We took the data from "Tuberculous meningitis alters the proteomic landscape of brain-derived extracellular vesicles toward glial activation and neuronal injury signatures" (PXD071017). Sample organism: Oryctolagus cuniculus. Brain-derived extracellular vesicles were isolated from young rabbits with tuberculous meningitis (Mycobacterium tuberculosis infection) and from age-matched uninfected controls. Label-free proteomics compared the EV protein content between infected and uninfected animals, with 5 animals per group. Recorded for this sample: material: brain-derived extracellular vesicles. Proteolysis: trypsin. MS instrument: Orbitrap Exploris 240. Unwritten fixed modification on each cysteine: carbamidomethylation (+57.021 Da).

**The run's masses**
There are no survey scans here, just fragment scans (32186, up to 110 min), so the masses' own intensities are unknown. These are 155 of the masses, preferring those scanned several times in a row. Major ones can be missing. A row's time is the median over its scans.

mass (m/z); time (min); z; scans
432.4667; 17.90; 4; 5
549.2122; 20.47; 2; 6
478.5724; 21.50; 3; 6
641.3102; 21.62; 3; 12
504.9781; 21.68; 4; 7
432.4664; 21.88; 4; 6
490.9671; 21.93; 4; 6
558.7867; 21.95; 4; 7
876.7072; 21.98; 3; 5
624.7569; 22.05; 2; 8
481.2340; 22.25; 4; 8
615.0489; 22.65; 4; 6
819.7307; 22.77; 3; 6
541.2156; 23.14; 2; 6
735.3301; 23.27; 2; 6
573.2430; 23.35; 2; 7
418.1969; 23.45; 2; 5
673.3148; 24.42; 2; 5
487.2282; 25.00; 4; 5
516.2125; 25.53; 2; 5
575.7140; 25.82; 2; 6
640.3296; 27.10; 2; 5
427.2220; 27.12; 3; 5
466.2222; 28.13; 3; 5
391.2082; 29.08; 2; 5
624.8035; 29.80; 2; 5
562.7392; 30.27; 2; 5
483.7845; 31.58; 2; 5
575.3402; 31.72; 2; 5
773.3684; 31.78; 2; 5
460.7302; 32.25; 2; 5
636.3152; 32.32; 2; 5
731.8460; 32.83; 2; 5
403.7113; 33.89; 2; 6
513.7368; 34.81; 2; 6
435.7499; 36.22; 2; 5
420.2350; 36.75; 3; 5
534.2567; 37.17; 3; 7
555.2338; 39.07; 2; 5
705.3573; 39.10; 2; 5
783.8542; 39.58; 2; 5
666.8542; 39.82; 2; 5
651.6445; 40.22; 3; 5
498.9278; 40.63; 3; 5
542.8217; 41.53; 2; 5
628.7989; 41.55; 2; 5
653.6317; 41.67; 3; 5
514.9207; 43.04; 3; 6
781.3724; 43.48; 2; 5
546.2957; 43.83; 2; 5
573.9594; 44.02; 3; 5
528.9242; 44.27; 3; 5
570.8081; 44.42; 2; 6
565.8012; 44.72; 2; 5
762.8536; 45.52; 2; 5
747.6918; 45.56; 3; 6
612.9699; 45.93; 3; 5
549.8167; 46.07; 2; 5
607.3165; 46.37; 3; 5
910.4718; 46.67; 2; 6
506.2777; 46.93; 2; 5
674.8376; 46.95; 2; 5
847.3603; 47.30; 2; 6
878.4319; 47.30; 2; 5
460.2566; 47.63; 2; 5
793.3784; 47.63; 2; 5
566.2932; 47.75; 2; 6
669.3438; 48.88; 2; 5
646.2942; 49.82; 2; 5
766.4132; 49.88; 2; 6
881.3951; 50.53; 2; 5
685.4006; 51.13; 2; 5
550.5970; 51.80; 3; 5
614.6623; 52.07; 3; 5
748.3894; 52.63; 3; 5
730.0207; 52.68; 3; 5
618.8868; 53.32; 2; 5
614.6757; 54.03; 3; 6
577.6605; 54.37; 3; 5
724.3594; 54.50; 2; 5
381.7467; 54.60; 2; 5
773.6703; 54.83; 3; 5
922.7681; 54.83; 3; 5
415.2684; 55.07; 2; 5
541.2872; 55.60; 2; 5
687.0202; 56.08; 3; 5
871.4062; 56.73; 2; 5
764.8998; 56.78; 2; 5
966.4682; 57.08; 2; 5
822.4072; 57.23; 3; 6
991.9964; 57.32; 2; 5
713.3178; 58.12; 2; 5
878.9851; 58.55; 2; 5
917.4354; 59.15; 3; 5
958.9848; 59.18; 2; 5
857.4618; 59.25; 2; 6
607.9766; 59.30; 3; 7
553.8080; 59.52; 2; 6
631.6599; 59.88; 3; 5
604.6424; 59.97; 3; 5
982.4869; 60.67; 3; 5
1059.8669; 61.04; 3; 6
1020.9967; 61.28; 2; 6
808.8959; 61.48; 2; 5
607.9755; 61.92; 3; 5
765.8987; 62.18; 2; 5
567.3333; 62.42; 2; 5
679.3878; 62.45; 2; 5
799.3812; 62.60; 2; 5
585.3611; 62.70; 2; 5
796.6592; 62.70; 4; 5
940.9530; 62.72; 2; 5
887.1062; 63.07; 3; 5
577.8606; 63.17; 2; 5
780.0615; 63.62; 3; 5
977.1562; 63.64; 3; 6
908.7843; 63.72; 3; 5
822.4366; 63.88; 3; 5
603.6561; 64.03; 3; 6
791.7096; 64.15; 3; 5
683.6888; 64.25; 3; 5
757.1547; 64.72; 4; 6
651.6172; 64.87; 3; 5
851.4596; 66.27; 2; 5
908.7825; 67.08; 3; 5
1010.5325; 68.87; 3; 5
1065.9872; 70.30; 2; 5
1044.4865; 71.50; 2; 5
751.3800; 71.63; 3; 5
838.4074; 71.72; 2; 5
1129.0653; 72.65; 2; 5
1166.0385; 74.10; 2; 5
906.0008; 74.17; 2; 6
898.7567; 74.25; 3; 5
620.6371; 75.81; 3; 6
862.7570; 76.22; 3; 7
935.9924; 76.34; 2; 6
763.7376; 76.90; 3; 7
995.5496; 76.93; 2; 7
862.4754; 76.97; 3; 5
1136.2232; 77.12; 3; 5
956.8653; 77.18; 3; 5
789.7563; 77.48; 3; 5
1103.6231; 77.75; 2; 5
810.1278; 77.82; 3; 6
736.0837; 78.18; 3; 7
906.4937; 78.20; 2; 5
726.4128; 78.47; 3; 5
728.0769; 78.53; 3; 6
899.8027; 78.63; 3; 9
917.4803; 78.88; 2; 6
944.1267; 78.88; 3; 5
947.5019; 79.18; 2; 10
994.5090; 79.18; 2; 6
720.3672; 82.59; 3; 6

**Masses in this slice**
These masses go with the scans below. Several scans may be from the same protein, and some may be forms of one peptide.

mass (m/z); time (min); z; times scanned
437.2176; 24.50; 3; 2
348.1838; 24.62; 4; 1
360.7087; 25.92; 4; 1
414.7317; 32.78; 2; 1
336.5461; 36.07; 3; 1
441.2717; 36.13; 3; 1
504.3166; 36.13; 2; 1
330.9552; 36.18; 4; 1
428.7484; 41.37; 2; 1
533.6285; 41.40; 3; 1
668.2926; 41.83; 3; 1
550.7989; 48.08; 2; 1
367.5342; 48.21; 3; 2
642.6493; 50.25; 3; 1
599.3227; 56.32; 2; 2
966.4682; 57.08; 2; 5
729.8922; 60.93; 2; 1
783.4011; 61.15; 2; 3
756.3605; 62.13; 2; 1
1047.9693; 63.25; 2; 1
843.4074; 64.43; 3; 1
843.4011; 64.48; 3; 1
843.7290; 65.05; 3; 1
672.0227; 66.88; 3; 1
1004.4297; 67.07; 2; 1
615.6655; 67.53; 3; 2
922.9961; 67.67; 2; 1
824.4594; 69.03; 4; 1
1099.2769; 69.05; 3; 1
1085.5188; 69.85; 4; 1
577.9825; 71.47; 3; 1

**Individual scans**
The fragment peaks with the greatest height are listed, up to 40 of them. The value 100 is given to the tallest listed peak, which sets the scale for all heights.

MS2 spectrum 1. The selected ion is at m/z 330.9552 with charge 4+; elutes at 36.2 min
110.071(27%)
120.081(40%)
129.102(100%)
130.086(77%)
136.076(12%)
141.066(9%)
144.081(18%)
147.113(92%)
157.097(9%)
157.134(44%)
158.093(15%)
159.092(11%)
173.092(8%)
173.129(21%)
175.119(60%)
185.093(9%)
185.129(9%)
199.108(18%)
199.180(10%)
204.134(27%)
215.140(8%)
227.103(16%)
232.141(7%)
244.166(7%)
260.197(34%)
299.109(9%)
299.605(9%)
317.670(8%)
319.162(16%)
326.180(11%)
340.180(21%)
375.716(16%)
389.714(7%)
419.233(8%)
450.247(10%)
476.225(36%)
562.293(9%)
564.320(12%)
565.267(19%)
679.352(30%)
Plausible peptides:
- ANKLDHVVAIIK | good
Peak identities: 110.071 (immonium H) | 129.102 (y1-H2O) | 130.086 (y1-NH3) | 147.113 (y1) | 158.093 (a2) | 260.197 (y2) | 340.180 (b6^2) | 389.714 (b7^2) | 679.352 (b6)

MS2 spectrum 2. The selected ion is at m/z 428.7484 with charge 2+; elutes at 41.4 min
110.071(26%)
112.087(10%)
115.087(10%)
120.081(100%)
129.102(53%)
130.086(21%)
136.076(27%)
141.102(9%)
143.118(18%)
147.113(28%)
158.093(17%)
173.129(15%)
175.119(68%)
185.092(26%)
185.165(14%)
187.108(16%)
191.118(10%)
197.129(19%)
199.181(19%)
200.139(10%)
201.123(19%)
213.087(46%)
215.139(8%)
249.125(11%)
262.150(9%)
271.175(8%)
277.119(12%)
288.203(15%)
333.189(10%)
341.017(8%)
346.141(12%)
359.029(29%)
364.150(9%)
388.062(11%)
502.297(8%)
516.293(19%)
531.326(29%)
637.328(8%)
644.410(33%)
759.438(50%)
Plausible peptides: not identified

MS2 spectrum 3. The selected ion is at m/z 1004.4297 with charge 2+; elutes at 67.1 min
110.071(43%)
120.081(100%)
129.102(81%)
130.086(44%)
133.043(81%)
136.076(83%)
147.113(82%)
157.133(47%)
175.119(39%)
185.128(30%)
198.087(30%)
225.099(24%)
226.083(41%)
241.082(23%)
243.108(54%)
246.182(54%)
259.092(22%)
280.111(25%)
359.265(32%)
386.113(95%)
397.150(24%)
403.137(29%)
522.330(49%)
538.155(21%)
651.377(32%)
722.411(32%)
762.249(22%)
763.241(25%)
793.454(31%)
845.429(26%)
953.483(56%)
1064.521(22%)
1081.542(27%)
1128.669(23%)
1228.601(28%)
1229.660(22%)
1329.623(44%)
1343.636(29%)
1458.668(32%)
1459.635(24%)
Plausible peptides:
- QNCFDDFQCAAEYLVK | firm
Peak identities: 120.081 (immonium F) | 129.102 (y1-H2O) | 130.086 (y1-NH3) | 133.043 (immonium C(cam)) | 136.076 (immonium Y) | 147.113 (y1) | 225.099 (b2-H2O) | 226.083 (b2-NH3) | 243.108 (b2) | 246.182 (y2) | 359.265 (y3) | 386.113 (b3-NH3) | 403.137 (b3) | 522.330 (y4) | 651.377 (y5) | 722.411 (y6) | 762.249 (b6-H2O) | 763.241 (b6-NH3) | 793.454 (y7) | 953.483 (y8) | 1064.521 (y9-NH3) | 1081.542 (y9) | 1228.601 (y10) | 1343.636 (y11) | 1458.668 (y12)

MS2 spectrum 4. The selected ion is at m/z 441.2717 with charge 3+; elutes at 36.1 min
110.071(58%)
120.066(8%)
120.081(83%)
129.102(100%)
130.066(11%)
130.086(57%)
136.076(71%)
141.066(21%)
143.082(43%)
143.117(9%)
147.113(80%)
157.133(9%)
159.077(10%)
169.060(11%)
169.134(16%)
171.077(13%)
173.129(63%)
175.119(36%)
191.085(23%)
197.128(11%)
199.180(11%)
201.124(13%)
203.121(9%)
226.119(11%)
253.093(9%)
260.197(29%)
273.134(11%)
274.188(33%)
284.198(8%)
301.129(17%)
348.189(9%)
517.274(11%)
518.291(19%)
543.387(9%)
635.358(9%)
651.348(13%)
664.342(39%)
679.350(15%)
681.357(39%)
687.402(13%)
Plausible peptides:
- ANKLDHVVAIIK isolated at M+1 | good
Peak identities: 110.071 (immonium H) | 129.102 (y1-H2O) | 130.086 (y1-NH3) | 147.113 (y1) | 169.060 (b2-NH3) | 260.197 (y2) | 284.198 (int(VAI)) | 543.387 (y5) | 679.350 (b6)

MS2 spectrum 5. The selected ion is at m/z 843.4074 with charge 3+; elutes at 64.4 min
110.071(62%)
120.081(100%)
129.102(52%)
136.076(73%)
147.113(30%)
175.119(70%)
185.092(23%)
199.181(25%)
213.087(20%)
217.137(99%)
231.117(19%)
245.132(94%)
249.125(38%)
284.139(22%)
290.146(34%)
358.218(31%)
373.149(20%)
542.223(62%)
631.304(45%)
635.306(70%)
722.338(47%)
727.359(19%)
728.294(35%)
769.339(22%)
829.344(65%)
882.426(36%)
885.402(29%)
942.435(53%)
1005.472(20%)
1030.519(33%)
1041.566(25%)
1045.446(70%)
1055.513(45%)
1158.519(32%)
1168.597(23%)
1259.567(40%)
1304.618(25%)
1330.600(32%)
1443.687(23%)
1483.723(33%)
Plausible peptides:
- LPEAEDVQYPSMLLLTADHDDR | good
Peak identities: 110.071 (immonium H) | 136.076 (immonium Y) | 175.119 (y1) | 290.146 (y2) | 728.294 (y6) | 829.344 (y7) | 882.426 (b8) | 942.435 (y8) | 1055.513 (y9) | 1168.597 (y10) | 1483.723 (y13)
Probable second peptide in the scan: MLLATLCYSPDFEK (2+), giving 147.113 (y1) | 245.132 (b2) | 358.218 (b3) | 635.306 (y5) | 722.338 (y6) | 885.402 (y7) | 1158.519 (y9) | 1259.567 (y10) | 1330.600 (y11) | 1443.687 (y12)

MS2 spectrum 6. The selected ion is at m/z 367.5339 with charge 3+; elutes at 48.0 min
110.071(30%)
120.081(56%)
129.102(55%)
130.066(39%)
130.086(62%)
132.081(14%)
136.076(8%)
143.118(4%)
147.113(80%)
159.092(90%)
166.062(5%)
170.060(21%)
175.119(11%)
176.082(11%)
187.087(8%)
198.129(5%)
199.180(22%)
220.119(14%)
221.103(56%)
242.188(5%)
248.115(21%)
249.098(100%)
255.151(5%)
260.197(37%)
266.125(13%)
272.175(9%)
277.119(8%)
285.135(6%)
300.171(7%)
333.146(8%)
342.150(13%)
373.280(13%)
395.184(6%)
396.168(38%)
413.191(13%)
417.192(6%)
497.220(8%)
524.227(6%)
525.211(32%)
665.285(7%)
Plausible peptides:
- QHFEWLIK | firm
Peak identities: 110.071 (immonium H) | 120.081 (immonium F) | 129.102 (y1-H2O) | 130.086 (y1-NH3) | 147.113 (y1) | 159.092 (immonium W) | 242.188 (y2-H2O) | 248.115 (b2-H2O) | 249.098 (b2-NH3) | 260.197 (y2) | 266.125 (b2) | 272.175 (int(WL-CO)) | 277.119 (int(FE)) | 285.135 (int(HF)) | 300.171 (int(WL)) | 373.280 (y3) | 395.184 (b3-H2O) | 396.168 (b3-NH3) | 413.191 (b3) | 524.227 (b4-H2O) | 525.211 (b4-NH3)

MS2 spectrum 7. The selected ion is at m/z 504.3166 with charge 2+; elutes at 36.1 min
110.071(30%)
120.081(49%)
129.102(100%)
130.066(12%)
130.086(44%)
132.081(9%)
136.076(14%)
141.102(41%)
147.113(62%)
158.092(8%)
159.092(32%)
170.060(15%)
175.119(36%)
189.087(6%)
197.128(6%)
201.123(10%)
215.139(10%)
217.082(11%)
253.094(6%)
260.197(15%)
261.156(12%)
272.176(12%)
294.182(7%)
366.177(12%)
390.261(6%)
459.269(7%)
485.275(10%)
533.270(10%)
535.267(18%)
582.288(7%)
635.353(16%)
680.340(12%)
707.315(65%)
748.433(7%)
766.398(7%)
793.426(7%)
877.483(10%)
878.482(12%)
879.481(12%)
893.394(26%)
Relative to scan 1, this peptide measures about 313.17 Da lighter. Shared peaks include that scan's y1 and y2. Moved by the same mass: scan 1's b6 to 366.177 (b3 here).
Plausible peptides:
- LDHVVAIIK | firm
Peak identities: 110.071 (immonium H) | 129.102 (y1-H2O) | 130.086 (y1-NH3) | 147.113 (y1) | 201.123 (a2) | 260.197 (y2) | 366.177 (b3) | 390.261 (y7^2) | 635.353 (b6) | 748.433 (b7)

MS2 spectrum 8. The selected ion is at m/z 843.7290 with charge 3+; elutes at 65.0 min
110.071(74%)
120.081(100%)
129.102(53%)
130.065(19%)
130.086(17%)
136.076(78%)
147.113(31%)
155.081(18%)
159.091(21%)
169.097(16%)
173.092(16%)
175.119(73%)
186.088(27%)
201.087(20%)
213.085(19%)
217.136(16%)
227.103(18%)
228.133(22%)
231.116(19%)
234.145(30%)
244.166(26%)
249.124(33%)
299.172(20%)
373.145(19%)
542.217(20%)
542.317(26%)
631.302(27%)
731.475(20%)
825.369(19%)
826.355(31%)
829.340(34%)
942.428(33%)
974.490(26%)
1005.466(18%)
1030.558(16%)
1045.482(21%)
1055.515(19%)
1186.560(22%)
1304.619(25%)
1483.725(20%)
Plausible peptides:
- ANIIAYHDSIMNPDYNVEFFR | good
Peak identities: 110.071 (immonium H) | 120.081 (immonium F) | 136.076 (immonium Y) | 175.119 (y1) | 186.088 (b2) | 299.172 (b3) | 942.428 (y15^2) | 1186.560 (y9)

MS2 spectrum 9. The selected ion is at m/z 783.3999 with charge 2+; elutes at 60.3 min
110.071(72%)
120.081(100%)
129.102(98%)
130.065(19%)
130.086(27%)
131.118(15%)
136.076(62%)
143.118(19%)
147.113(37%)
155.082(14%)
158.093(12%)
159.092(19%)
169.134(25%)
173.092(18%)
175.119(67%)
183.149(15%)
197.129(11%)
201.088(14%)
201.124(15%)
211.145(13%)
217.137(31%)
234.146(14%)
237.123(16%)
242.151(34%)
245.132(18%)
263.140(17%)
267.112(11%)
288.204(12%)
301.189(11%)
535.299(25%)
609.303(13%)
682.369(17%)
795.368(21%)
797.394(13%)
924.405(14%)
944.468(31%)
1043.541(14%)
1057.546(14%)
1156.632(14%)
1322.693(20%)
Plausible peptides:
- IMTYLFDFPHGPK | good
Peak identities: 110.071 (immonium H) | 120.081 (immonium F) | 129.102 (y1-H2O) | 130.086 (y1-NH3) | 136.076 (immonium Y) | 147.113 (y1) | 155.082 (int(GP)) | 217.137 (a2) | 245.132 (b2) | 301.189 (y3) | 535.299 (y5) | 682.369 (y6) | 797.394 (y7) | 944.468 (y8) | 1057.546 (y9)

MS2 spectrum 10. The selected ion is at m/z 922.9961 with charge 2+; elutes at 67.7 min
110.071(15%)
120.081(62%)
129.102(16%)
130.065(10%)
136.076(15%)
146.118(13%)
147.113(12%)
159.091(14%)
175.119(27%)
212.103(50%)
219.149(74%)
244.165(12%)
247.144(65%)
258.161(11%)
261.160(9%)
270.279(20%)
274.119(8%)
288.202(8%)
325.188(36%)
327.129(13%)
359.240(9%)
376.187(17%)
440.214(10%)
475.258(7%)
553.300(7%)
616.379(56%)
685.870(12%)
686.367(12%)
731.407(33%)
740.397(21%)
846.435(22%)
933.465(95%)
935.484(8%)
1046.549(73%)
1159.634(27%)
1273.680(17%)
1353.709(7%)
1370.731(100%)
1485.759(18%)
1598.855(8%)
Plausible peptides:
- VFLDPNLLSDDGTVALR | firm
Peak identities: 120.081 (immonium F) | 175.119 (y1) | 212.103 (int(PN)) | 219.149 (a2) | 247.144 (b2) | 261.160 (int(FL)) | 288.202 (y2) | 325.188 (int(PNL)) | 327.129 (int(DPN)) | 359.240 (y3) | 376.187 (int(FLD)) | 440.214 (int(LDPN)) | 475.258 (b4) | 616.379 (y6) | 685.870 (y13^2) | 686.367 (y13^2 13C) | 731.407 (y7) | 846.435 (y8) | 933.465 (y9) | 1046.549 (y10) | 1159.634 (y11) | 1273.680 (y12) | 1353.709 (y13-NH3) | 1370.731 (y13) | 1485.759 (y14) | 1598.855 (y15)

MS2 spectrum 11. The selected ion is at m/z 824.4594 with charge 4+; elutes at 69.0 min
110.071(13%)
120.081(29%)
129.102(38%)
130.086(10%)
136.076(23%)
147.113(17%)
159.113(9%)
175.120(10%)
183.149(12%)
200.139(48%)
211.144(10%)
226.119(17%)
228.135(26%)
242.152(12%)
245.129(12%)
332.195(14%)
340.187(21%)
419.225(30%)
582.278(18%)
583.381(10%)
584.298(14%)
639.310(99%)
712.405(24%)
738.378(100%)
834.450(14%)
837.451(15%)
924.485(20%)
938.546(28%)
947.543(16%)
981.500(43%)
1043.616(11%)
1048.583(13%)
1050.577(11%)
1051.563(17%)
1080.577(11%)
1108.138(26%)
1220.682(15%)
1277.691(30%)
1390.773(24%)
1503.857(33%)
Plausible peptides:
- NILQLHDLTTGALLKPFPLEVGSVVGYSGQK | firm
Peak identities: 110.071 (immonium H) | 120.081 (immonium F) | 129.102 (y1-H2O) | 130.086 (y1-NH3) | 136.076 (immonium Y) | 147.113 (y1) | 183.149 (int(PL-CO)) | 200.139 (a2) | 211.144 (int(PL)) | 228.135 (b2) | 242.152 (int(LQ)) | 245.129 (int(PF)) | 332.195 (y3) | 340.187 (int(PLE)) | 419.225 (y4) | 582.278 (y5) | 639.310 (y6) | 738.378 (y7) | 834.450 (b7) | 837.451 (y8) | 924.485 (y9) | 938.546 (b17^2) | 947.543 (b8) | 981.500 (y10) | 1043.616 (b19^2) | 1048.583 (b9) | 1080.577 (y11) | 1108.138 (b20^2) | 1220.682 (b23-H2O^2) | 1277.691 (b12) | 1390.773 (b13) | 1503.857 (b14)

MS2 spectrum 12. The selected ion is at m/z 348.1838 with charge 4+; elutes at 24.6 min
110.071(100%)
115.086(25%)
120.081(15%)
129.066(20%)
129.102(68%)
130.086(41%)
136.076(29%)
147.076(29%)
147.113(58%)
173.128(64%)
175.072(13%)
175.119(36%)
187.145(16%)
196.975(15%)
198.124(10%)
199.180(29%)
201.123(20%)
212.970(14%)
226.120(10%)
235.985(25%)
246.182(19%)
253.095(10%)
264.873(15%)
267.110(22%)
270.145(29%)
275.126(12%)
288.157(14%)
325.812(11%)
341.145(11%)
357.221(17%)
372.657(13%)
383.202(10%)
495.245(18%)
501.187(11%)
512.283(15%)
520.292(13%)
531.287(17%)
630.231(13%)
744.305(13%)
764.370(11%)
Plausible peptides:
- SSIIPQDHHEVK | firm
Peak identities: 110.071 (immonium H) | 129.102 (y1-H2O) | 130.086 (y1-NH3) | 147.076 (a2) | 147.113 (y1) | 175.072 (b2) | 246.182 (y2) | 270.145 (b3-H2O) | 288.157 (b3) | 341.145 (int(PQD)) | 495.245 (y8^2) | 512.283 (y4) | 744.305 (int(PQDHHE)) | 764.370 (y6)

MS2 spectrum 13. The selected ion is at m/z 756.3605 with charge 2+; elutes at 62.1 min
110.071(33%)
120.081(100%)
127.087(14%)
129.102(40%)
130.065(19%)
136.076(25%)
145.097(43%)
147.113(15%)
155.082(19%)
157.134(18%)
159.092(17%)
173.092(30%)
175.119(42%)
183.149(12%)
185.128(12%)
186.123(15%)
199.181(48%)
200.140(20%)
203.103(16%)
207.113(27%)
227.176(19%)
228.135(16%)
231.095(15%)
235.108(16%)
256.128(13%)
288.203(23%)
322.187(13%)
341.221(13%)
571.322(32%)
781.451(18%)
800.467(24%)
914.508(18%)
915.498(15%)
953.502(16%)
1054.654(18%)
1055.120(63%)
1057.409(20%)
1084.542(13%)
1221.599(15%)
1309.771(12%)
Plausible peptides:
- LINIDFMDADESK isolated at M+1 | tentative
Peak identities: 120.081 (immonium F) | 129.102 (y1-H2O) | 147.113 (y1) | 199.181 (a2) | 227.176 (b2) | 341.221 (b3) | 1057.409 (y9)

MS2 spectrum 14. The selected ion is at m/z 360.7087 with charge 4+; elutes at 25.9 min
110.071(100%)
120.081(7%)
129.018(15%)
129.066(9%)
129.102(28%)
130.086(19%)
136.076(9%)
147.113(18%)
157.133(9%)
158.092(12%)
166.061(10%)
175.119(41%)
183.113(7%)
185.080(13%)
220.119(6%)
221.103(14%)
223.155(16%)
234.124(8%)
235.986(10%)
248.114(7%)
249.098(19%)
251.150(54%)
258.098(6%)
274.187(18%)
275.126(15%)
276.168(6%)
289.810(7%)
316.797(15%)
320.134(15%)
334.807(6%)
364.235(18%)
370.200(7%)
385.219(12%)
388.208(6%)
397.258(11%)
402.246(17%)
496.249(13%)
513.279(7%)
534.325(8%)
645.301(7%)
Plausible peptides:
- IQHALETIHHLK | good
Peak identities: 110.071 (immonium H) | 129.102 (y1-H2O) | 130.086 (y1-NH3) | 147.113 (y1) | 388.208 (b7-H2O^2) | 397.258 (y3) | 513.279 (b9-H2O^2) | 534.325 (y4)

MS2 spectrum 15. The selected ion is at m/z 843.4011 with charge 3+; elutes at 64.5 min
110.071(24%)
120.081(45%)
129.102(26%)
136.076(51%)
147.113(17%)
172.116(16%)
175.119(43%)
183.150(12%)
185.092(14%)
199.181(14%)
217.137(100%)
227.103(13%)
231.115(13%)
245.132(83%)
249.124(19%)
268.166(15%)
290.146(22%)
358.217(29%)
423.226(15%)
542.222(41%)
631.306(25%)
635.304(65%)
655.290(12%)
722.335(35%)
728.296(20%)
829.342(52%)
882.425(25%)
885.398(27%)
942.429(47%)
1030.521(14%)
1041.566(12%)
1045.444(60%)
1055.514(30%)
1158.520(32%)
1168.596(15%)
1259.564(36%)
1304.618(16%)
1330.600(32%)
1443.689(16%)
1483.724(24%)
Same precursor as scan 5 and at about the same time. Recurring here: that scan's y1, y2, y6, y7, y8, y9, y10 and y13.
Plausible peptides:
- LPEAEDVQYPSMLLLTADHDDR | firm
Peak identities: 110.071 (immonium H) | 136.076 (immonium Y) | 175.119 (y1) | 183.150 (a2) | 290.146 (y2) | 358.217 (int(MLL)) | 655.290 (b6) | 728.296 (y6) | 829.342 (y7) | 882.425 (b8) | 942.429 (y8) | 1055.514 (y9) | 1168.596 (y10) | 1483.724 (y13)

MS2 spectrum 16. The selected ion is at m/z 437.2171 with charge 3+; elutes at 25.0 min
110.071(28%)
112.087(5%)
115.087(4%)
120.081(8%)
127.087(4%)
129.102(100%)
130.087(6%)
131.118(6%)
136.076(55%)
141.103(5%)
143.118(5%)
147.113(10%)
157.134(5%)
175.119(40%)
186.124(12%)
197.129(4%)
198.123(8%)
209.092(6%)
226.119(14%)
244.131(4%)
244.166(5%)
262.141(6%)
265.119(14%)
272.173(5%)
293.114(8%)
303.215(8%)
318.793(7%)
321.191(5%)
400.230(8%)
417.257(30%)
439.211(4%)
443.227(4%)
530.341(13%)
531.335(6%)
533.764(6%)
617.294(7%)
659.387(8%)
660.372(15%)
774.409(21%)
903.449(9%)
Plausible peptides:
- N[+0.9840]KYEDEINKR | good
Peak identities: 112.087 (immonium R-NH3) | 136.076 (immonium Y) | 175.119 (y1) | 226.119 (b2-H2O) | 244.131 (b2) | 265.119 (int(YE-CO)) | 293.114 (int(YE)) | 303.215 (y2) | 321.191 (y5-H2O^2) | 400.230 (y3-NH3) | 417.257 (y3) | 443.227 (y7-H2O^2) | 530.341 (y4) | 533.764 (y8^2) | 659.387 (y5) | 774.409 (y6) | 903.449 (y7)

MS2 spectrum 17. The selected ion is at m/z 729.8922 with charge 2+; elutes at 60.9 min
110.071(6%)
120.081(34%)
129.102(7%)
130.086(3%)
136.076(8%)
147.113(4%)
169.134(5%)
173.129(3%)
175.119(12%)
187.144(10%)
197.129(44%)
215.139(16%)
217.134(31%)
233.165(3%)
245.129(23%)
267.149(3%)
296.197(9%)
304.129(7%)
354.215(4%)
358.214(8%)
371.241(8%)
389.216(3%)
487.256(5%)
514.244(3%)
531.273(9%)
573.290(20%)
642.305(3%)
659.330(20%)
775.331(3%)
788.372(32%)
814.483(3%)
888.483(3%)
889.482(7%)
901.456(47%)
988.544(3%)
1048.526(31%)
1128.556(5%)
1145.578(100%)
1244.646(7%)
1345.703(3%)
Plausible peptides:
- ITVPFLEQCPVR | firm
Peak identities: 120.081 (immonium F) | 175.119 (y1) | 187.144 (a2) | 197.129 (b2-H2O) | 215.139 (b2) | 217.134 (int(PF-CO)) | 245.129 (int(PF)) | 296.197 (b3-H2O) | 354.215 (y3-NH3) | 358.214 (int(PFL)) | 371.241 (y3) | 487.256 (int(PFLE)) | 514.244 (y4-NH3) | 531.273 (y4) | 573.290 (y9^2) | 642.305 (y5-NH3) | 659.330 (y5) | 788.372 (y6) | 901.456 (y7) | 1048.526 (y8) | 1128.556 (y9-NH3) | 1145.578 (y9) | 1244.646 (y10) | 1345.703 (y11)

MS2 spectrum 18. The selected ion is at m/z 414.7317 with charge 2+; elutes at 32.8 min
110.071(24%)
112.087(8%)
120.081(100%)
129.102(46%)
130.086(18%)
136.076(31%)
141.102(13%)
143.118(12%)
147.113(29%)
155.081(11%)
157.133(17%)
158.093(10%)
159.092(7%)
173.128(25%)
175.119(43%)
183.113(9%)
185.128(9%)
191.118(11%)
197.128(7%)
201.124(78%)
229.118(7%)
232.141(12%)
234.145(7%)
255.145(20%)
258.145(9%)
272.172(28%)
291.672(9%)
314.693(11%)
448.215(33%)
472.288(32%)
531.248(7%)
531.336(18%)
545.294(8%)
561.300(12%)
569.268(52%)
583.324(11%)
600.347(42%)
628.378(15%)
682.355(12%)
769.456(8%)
Plausible peptides:
- DIQSLPR | fair
Peak identities: 112.087 (immonium R-NH3) | 158.093 (y1-NH3) | 175.119 (y1) | 201.124 (a2) | 229.118 (b2) | 255.145 (y2-NH3) | 272.172 (y2) | 291.672 (y5-H2O^2) | 472.288 (y4) | 583.324 (y5-NH3) | 600.347 (y5)

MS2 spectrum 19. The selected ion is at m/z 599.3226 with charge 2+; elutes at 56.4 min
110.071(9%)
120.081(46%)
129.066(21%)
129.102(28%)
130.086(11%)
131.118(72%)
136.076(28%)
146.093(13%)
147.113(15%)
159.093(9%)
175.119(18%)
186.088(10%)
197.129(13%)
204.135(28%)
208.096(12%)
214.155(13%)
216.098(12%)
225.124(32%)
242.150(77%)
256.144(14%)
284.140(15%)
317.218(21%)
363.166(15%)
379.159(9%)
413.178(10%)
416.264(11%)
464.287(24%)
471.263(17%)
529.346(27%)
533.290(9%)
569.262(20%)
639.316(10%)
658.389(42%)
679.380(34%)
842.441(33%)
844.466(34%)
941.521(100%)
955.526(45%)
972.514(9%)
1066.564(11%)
Plausible peptides:
- AGQPWELALGR | firm
Peak identities: 129.066 (b2) | 159.093 (immonium W) | 175.119 (y1) | 416.264 (y4) | 471.263 (y8^2) | 529.346 (y5) | 658.389 (y6) | 844.466 (y7) | 941.521 (y8)
Probable second peptide in the scan: LQLYSQFLGK (2+), giving 147.113 (y1) | 204.135 (y2) | 242.150 (b2) | 317.218 (y3) | 464.287 (y4) | 679.380 (y6) | 842.441 (y7) | 955.526 (y8)

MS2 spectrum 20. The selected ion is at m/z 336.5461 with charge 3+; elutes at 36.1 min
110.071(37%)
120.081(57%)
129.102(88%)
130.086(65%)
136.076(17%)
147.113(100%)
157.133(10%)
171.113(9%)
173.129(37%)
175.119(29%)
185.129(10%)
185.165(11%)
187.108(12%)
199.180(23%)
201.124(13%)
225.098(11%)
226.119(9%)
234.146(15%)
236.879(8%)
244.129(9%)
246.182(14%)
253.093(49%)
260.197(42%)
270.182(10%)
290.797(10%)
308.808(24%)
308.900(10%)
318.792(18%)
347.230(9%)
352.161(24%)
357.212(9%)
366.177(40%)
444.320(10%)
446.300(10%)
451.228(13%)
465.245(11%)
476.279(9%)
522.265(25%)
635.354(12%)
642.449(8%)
Same neutral mass as scan 7, in a different charge state and at about the same time. The peaks in common include scan 7's b3, b6, y1 and y2.
Plausible peptides:
- LDHVVAIIK | firm
Peak identities: 110.071 (immonium H) | 129.102 (y1-H2O) | 130.086 (y1-NH3) | 147.113 (y1) | 201.124 (a2) | 260.197 (y2) | 270.182 (int(VVA)) | 352.161 (int(DHV)) | 366.177 (b3) | 444.320 (y4) | 451.228 (int(DHVV)) | 465.245 (b4) | 635.354 (b6) | 642.449 (y6)

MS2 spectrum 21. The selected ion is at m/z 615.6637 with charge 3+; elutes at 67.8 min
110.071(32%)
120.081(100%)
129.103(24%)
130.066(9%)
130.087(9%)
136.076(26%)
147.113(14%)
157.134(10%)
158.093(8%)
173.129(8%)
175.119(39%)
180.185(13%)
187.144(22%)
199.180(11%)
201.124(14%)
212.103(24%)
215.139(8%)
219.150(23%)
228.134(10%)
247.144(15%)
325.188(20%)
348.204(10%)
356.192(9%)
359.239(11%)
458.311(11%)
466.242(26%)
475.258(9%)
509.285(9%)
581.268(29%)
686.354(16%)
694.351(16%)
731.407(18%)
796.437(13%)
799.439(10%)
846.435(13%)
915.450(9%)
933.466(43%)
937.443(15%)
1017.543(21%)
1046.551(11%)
The same neutral mass as scan 10, at another charge and at about the same time. The peaks in common include that scan's b2, b4, y1, y3, y7, y8, y9 and y10.
Plausible peptides:
- VFLDPNLLSDDGTVALR | firm
Peak identities: 120.081 (immonium F) | 158.093 (y1-NH3) | 173.129 (int(LS-CO)) | 175.119 (y1) | 201.124 (int(LS)) | 212.103 (int(PN)) | 219.150 (a2) | 228.134 (int(NL)) | 247.144 (b2) | 325.188 (int(PNL)) | 359.239 (y3) | 458.311 (y4) | 475.258 (b4) | 686.354 (b6) | 731.407 (y7) | 799.439 (b7) | 846.435 (y8) | 915.450 (y9-H2O) | 933.466 (y9) | 1046.551 (y10)

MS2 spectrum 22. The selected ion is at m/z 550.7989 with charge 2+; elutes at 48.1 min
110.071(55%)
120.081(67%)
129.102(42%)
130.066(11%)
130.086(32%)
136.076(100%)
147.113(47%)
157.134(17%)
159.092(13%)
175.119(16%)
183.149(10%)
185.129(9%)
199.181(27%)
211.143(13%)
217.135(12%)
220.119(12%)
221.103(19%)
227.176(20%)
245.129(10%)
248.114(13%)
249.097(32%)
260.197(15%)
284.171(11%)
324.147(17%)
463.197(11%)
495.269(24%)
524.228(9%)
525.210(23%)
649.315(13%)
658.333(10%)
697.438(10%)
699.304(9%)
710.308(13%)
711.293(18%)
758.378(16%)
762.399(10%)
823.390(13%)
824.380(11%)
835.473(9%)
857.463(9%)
Plausible peptides:
- QHFEWLIK | good
Peak identities: 110.071 (immonium H) | 120.081 (immonium F) | 129.102 (y1-H2O) | 130.086 (y1-NH3) | 147.113 (y1) | 159.092 (immonium W) | 199.181 (int(LI-CO)) | 227.176 (int(LI)) | 248.114 (b2-H2O) | 249.097 (b2-NH3) | 260.197 (y2) | 463.197 (int(FEW)) | 524.228 (b4-H2O) | 525.210 (b4-NH3) | 710.308 (b5-H2O) | 711.293 (b5-NH3) | 823.390 (b6-H2O) | 824.380 (b6-NH3) | 835.473 (y6)

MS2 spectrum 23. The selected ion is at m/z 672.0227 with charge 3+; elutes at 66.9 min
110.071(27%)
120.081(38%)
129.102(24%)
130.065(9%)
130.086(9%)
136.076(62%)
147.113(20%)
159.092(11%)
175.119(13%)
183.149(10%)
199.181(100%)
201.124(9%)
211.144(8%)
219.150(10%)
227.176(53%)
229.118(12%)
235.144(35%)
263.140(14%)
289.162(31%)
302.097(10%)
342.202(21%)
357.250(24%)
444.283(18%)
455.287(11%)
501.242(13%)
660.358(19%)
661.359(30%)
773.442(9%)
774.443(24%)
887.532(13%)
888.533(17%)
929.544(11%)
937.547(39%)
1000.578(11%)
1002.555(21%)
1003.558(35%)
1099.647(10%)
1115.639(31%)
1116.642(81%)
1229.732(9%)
Plausible peptides:
- VYIGSFWSHPLLIPDNR | good
Peak identities: 110.071 (immonium H) | 120.081 (immonium F) | 136.076 (immonium Y) | 159.092 (immonium W) | 175.119 (y1) | 235.144 (a2) | 263.140 (b2) | 289.162 (y2) | 501.242 (y4) | 937.547 (y8)
Probable second peptide in the scan: IILDLISESPIK (2+), giving 147.113 (y1) | 227.176 (b2) | 357.250 (y3) | 444.283 (y4) | 455.287 (b4) | 660.358 (y6) | 773.442 (y7)

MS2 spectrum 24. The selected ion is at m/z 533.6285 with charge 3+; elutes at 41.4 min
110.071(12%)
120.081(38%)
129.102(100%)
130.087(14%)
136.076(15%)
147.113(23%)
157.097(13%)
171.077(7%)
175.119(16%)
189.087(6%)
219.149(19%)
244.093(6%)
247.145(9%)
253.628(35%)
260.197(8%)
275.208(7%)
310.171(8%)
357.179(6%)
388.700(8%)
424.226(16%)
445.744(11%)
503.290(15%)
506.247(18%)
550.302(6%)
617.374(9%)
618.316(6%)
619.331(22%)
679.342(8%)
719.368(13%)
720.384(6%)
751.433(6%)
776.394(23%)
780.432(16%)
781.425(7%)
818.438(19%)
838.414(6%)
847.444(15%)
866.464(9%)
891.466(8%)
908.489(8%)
Plausible peptides:
- HRPDLLDFESLKK isolated at M+1 | good
Peak identities: 110.071 (immonium H) | 120.081 (immonium F) | 129.102 (y1-H2O) | 130.087 (y1-NH3) | 147.113 (y1) | 253.628 (b4^2) | 275.208 (y2) | 310.171 (b5^2) | 424.226 (b7^2) | 506.247 (b4) | 619.331 (b5) | 751.433 (y6) | 847.444 (b7) | 866.464 (y7)

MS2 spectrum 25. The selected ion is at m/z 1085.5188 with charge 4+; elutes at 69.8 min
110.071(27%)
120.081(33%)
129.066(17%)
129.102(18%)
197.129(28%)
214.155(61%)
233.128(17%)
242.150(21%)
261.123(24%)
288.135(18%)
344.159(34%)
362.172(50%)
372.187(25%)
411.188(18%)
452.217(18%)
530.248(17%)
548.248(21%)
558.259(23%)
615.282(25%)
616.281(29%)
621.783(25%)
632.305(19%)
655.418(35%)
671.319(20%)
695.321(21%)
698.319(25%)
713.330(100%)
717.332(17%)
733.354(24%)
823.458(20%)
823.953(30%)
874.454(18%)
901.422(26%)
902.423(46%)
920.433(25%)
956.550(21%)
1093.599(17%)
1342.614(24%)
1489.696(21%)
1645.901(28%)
Plausible peptides: no peptide assigned

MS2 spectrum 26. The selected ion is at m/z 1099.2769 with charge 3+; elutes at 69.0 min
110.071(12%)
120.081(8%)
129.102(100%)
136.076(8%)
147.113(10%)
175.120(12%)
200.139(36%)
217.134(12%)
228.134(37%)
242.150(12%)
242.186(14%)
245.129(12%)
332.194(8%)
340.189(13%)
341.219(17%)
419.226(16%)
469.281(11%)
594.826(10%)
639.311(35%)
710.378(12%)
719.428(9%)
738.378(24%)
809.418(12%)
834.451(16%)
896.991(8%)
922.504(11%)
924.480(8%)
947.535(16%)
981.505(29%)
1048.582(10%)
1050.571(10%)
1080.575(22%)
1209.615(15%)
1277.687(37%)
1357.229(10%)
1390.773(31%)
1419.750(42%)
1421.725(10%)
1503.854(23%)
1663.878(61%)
Plausible peptides:
- NILQLHDLTTGALLKPFPLEVGSVVGYSGQK isolated at M+1 | firm
Peak identities: 110.071 (immonium H) | 120.081 (immonium F) | 129.102 (y1-H2O) | 136.076 (immonium Y) | 147.113 (y1) | 200.139 (a2) | 217.134 (int(PF-CO)) | 228.134 (b2) | 242.150 (int(LQ)) | 242.186 (int(LK)) | 245.129 (int(PF)) | 332.194 (y3) | 340.189 (int(PLE)) | 341.219 (b3) | 419.226 (y4) | 469.281 (b4) | 594.826 (b11-H2O^2) | 639.311 (y6) | 710.378 (y14^2) | 719.428 (b6) | 738.378 (y7) | 834.451 (b7) | 924.480 (y9) | 947.535 (b8) | 981.505 (y10) | 1048.582 (b9) | 1080.575 (y11) | 1209.615 (y12) | 1277.687 (b12) | 1357.229 (y26^2) | 1390.773 (b13) | 1419.750 (y14) | 1503.854 (b14) | 1663.878 (y16)

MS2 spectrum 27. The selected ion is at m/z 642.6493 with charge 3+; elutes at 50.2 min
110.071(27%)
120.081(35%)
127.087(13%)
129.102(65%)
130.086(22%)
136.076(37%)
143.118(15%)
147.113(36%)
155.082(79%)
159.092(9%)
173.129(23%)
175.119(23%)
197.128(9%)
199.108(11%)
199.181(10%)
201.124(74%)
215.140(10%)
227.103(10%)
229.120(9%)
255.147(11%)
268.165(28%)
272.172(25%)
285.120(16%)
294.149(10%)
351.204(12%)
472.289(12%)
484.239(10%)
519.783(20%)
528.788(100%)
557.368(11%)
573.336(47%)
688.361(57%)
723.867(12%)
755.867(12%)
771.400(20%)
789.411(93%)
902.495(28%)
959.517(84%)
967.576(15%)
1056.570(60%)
Plausible peptides:
- SGTGIAAMSVMRPEMIM[+15.9949]K | speculative
- SGTGIAAM[+15.9949]SVMRPEMIMK | speculative
- SGTGIAAMSVMRPEM[+15.9949]IMK | speculative
- SGTGIAAMSVM[+15.9949]RPEMIMK | speculative
These differ only in where the modification sits.
Peak identities (top candidate): 129.102 (y1-H2O) | 130.086 (y1-NH3) | 147.113 (y1) | 285.120 (b4-H2O) | 294.149 (y2) | 723.867 (y13-CH4SO^2) | 755.867 (y13^2)
Probable second peptide in the scan: DIPGLTDTTVPR (2+), giving 175.119 (y1) | 229.120 (b2) | 272.172 (y2) | 472.289 (y4) | 573.336 (y5) | 688.361 (y6) | 789.411 (y7) | 902.495 (y8) | 959.517 (y9) | 1056.570 (y10)

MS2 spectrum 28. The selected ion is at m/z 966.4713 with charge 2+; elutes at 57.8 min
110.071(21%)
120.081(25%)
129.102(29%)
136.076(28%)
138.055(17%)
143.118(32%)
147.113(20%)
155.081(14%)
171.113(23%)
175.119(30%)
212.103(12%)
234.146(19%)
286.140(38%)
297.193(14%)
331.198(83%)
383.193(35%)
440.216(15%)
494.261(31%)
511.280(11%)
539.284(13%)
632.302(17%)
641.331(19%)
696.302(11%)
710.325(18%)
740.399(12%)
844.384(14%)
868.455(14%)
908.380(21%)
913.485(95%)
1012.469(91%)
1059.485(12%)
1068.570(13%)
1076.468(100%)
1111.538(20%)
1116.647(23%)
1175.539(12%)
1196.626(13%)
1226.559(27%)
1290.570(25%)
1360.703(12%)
Plausible peptides:
- GIDASEYQTVQVFYPSK | firm
Peak identities: 120.081 (immonium F) | 129.102 (y1-H2O) | 136.076 (immonium Y) | 143.118 (a2) | 147.113 (y1) | 171.113 (b2) | 234.146 (y2) | 286.140 (b3) | 331.198 (y3) | 494.261 (y4) | 641.331 (y5) | 740.399 (y6) | 868.455 (y7) | 1068.570 (y9) | 1196.626 (y10)

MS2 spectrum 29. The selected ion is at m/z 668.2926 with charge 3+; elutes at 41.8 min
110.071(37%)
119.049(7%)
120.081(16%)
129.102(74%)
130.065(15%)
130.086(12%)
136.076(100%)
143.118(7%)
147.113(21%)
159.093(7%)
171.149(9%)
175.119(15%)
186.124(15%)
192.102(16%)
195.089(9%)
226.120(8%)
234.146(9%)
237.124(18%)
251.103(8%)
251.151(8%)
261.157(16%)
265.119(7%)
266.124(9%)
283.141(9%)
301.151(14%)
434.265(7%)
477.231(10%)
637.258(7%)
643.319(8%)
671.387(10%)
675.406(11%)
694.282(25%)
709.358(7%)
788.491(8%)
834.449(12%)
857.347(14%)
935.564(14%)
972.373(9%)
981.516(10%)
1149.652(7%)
Plausible peptides:
- YTIGHAWTTDYGCSENK | firm
Peak identities: 110.071 (immonium H) | 129.102 (y1-H2O) | 130.086 (y1-NH3) | 136.076 (immonium Y) | 147.113 (y1) | 159.093 (immonium W) | 195.089 (int(GH)) | 237.124 (a2) | 261.157 (y2) | 265.119 (b2) | 266.124 (int(GHA)) | 477.231 (y4) | 637.258 (y5) | 643.319 (b6) | 694.282 (y6) | 857.347 (y7) | 972.373 (y8)
Probable second peptide in the scan: GKDVFIIQTVSK (2+), giving 186.124 (b2) | 234.146 (y2) | 301.151 (b3) | 434.265 (y4) | 675.406 (y6) | 788.491 (y7) | 1149.652 (y10)

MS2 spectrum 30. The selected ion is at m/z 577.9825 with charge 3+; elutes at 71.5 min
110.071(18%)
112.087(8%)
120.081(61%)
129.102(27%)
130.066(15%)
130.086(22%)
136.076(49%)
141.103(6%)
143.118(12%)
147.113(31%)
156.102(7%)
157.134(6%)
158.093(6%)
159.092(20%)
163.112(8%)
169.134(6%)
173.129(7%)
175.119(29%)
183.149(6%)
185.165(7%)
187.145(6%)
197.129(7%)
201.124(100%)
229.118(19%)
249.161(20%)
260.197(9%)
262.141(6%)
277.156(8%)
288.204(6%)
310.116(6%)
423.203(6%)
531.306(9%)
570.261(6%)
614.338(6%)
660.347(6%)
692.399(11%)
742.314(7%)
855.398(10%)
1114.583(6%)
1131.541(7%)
Plausible peptides:
- DILYIGDHIFGDILK | firm
Peak identities: 110.071 (immonium H) | 120.081 (immonium F) | 129.102 (y1-H2O) | 130.086 (y1-NH3) | 136.076 (immonium Y) | 147.113 (y1) | 187.145 (y3^2) | 201.124 (a2) | 229.118 (b2) | 249.161 (int(LY-CO)) | 260.197 (y2) | 277.156 (int(LY)) | 310.116 (int(GDH)) | 614.338 (y11^2) | 692.399 (y6) | 1114.583 (y10)

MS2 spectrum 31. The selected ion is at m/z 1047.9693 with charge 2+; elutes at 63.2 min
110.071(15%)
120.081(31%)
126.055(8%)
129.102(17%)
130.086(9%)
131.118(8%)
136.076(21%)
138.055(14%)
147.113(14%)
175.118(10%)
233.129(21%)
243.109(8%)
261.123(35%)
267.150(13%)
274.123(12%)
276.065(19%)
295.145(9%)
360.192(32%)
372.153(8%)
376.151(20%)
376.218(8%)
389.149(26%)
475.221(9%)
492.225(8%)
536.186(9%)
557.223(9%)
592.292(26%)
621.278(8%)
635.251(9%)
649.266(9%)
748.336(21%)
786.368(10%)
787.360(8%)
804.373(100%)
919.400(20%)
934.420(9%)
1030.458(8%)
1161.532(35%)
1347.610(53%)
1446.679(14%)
Plausible peptides:
- ICDPYVWLEDPDSEQTK | firm
Peak identities: 129.102 (y1-H2O) | 130.086 (y1-NH3) | 136.076 (immonium Y) | 147.113 (y1) | 233.129 (int(PY-CO)) | 261.123 (int(PY)) | 274.123 (b2) | 276.065 (int(CD)) | 360.192 (int(PYV)) | 376.151 (int(DPY)) | 376.218 (y3) | 389.149 (b3) | 475.221 (int(DPYV)) | 536.186 (int(CDPY)) | 557.223 (int(PDSEQ)) | 592.292 (y5) | 649.266 (b5) | 748.336 (b6) | 786.368 (y7-H2O) | 787.360 (y7-NH3) | 804.373 (y7) | 919.400 (y8) | 934.420 (b7) | 1161.532 (y10) | 1347.610 (y11) | 1446.679 (y12)

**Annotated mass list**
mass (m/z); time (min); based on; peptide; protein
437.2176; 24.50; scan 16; N[+0.9840]KYEDEINKR; KRT1 of Homo sapiens (or a close relative), a contaminant
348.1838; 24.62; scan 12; SSIIPQDHHEVK; DMXL2
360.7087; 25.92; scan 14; IQHALETIHHLK; DMXL2
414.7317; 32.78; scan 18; DIQSLPR (uncertain); EHD3, if the peptide is right
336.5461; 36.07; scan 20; LDHVVAIIK; PRMT1
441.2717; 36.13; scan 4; ANKLDHVVAIIK isolated at M+1; PRMT1
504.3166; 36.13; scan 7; LDHVVAIIK; PRMT1
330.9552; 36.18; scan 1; ANKLDHVVAIIK; PRMT1
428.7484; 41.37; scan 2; no label; -
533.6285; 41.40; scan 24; HRPDLLDFESLKK isolated at M+1; SPTBN2
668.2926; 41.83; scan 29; YTIGHAWTTDYGCSENK; PREP
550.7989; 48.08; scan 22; QHFEWLIK; PREP
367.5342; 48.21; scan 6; QHFEWLIK; PREP
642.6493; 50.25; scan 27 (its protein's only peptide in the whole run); SGTGIAAMSVMRPEMIM[+15.9949]K (only a guess); ATP6V0C, if the peptide is right (rests on one peptide)
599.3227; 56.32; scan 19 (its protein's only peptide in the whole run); AGQPWELALGR; APOE (rests on one peptide)
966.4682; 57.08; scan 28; GIDASEYQTVQVFYPSK; PREP
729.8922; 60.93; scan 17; ITVPFLEQCPVR; PREP
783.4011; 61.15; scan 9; IMTYLFDFPHGPK; NT5C2
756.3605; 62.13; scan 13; LINIDFMDADESK isolated at M+1 (uncertain); PREP, if the peptide is right
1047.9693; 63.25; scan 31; ICDPYVWLEDPDSEQTK; PREP
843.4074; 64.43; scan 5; LPEAEDVQYPSMLLLTADHDDR; PREP
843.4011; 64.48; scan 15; LPEAEDVQYPSMLLLTADHDDR; PREP
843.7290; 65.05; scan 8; ANIIAYHDSIMNPDYNVEFFR; UBA2
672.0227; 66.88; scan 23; VYIGSFWSHPLLIPDNR; EHD3
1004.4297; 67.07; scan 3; QNCFDDFQCAAEYLVK; PREP
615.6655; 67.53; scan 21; VFLDPNLLSDDGTVALR; PREP
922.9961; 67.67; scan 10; VFLDPNLLSDDGTVALR; PREP
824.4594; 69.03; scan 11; NILQLHDLTTGALLKPFPLEVGSVVGYSGQK; PREP
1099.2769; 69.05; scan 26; NILQLHDLTTGALLKPFPLEVGSVVGYSGQK isolated at M+1; PREP
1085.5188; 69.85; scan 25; no label; -
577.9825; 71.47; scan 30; DILYIGDHIFGDILK; NT5C2

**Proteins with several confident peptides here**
- Scans 1, 4, 7 and 20: 2 peptides of type I protein arginine methyltransferase (PRMT1, G1U3M5). These scans cover residues 132-143 of its 371 residues.
- Scans 3, 5, 6, 10, 11, 15, 17, 21, 22, 26, 28, 29 and 31: 9 peptides of Prolyl endopeptidase (PREP, A0A5F9D2C7). These scans cover residues 119-135, 144-155, 207-223, 454-484, 524-540, 619-634, 684-708 and 717-738 of its 805 residues. Scan 13 may belong here too.
- Scans 9 and 30: 2 peptides of Cytosolic purine 5'-nucleotidase (NT5C2, A0A5F9DVA7). These scans cover residues 267-279 and 371-385 of its 587 residues.
- Scans 12 and 14: 2 peptides of Dmx like 2 (DMXL2, G1SQ12). These scans cover residues 31-42 and 131-142 of its 2884 residues.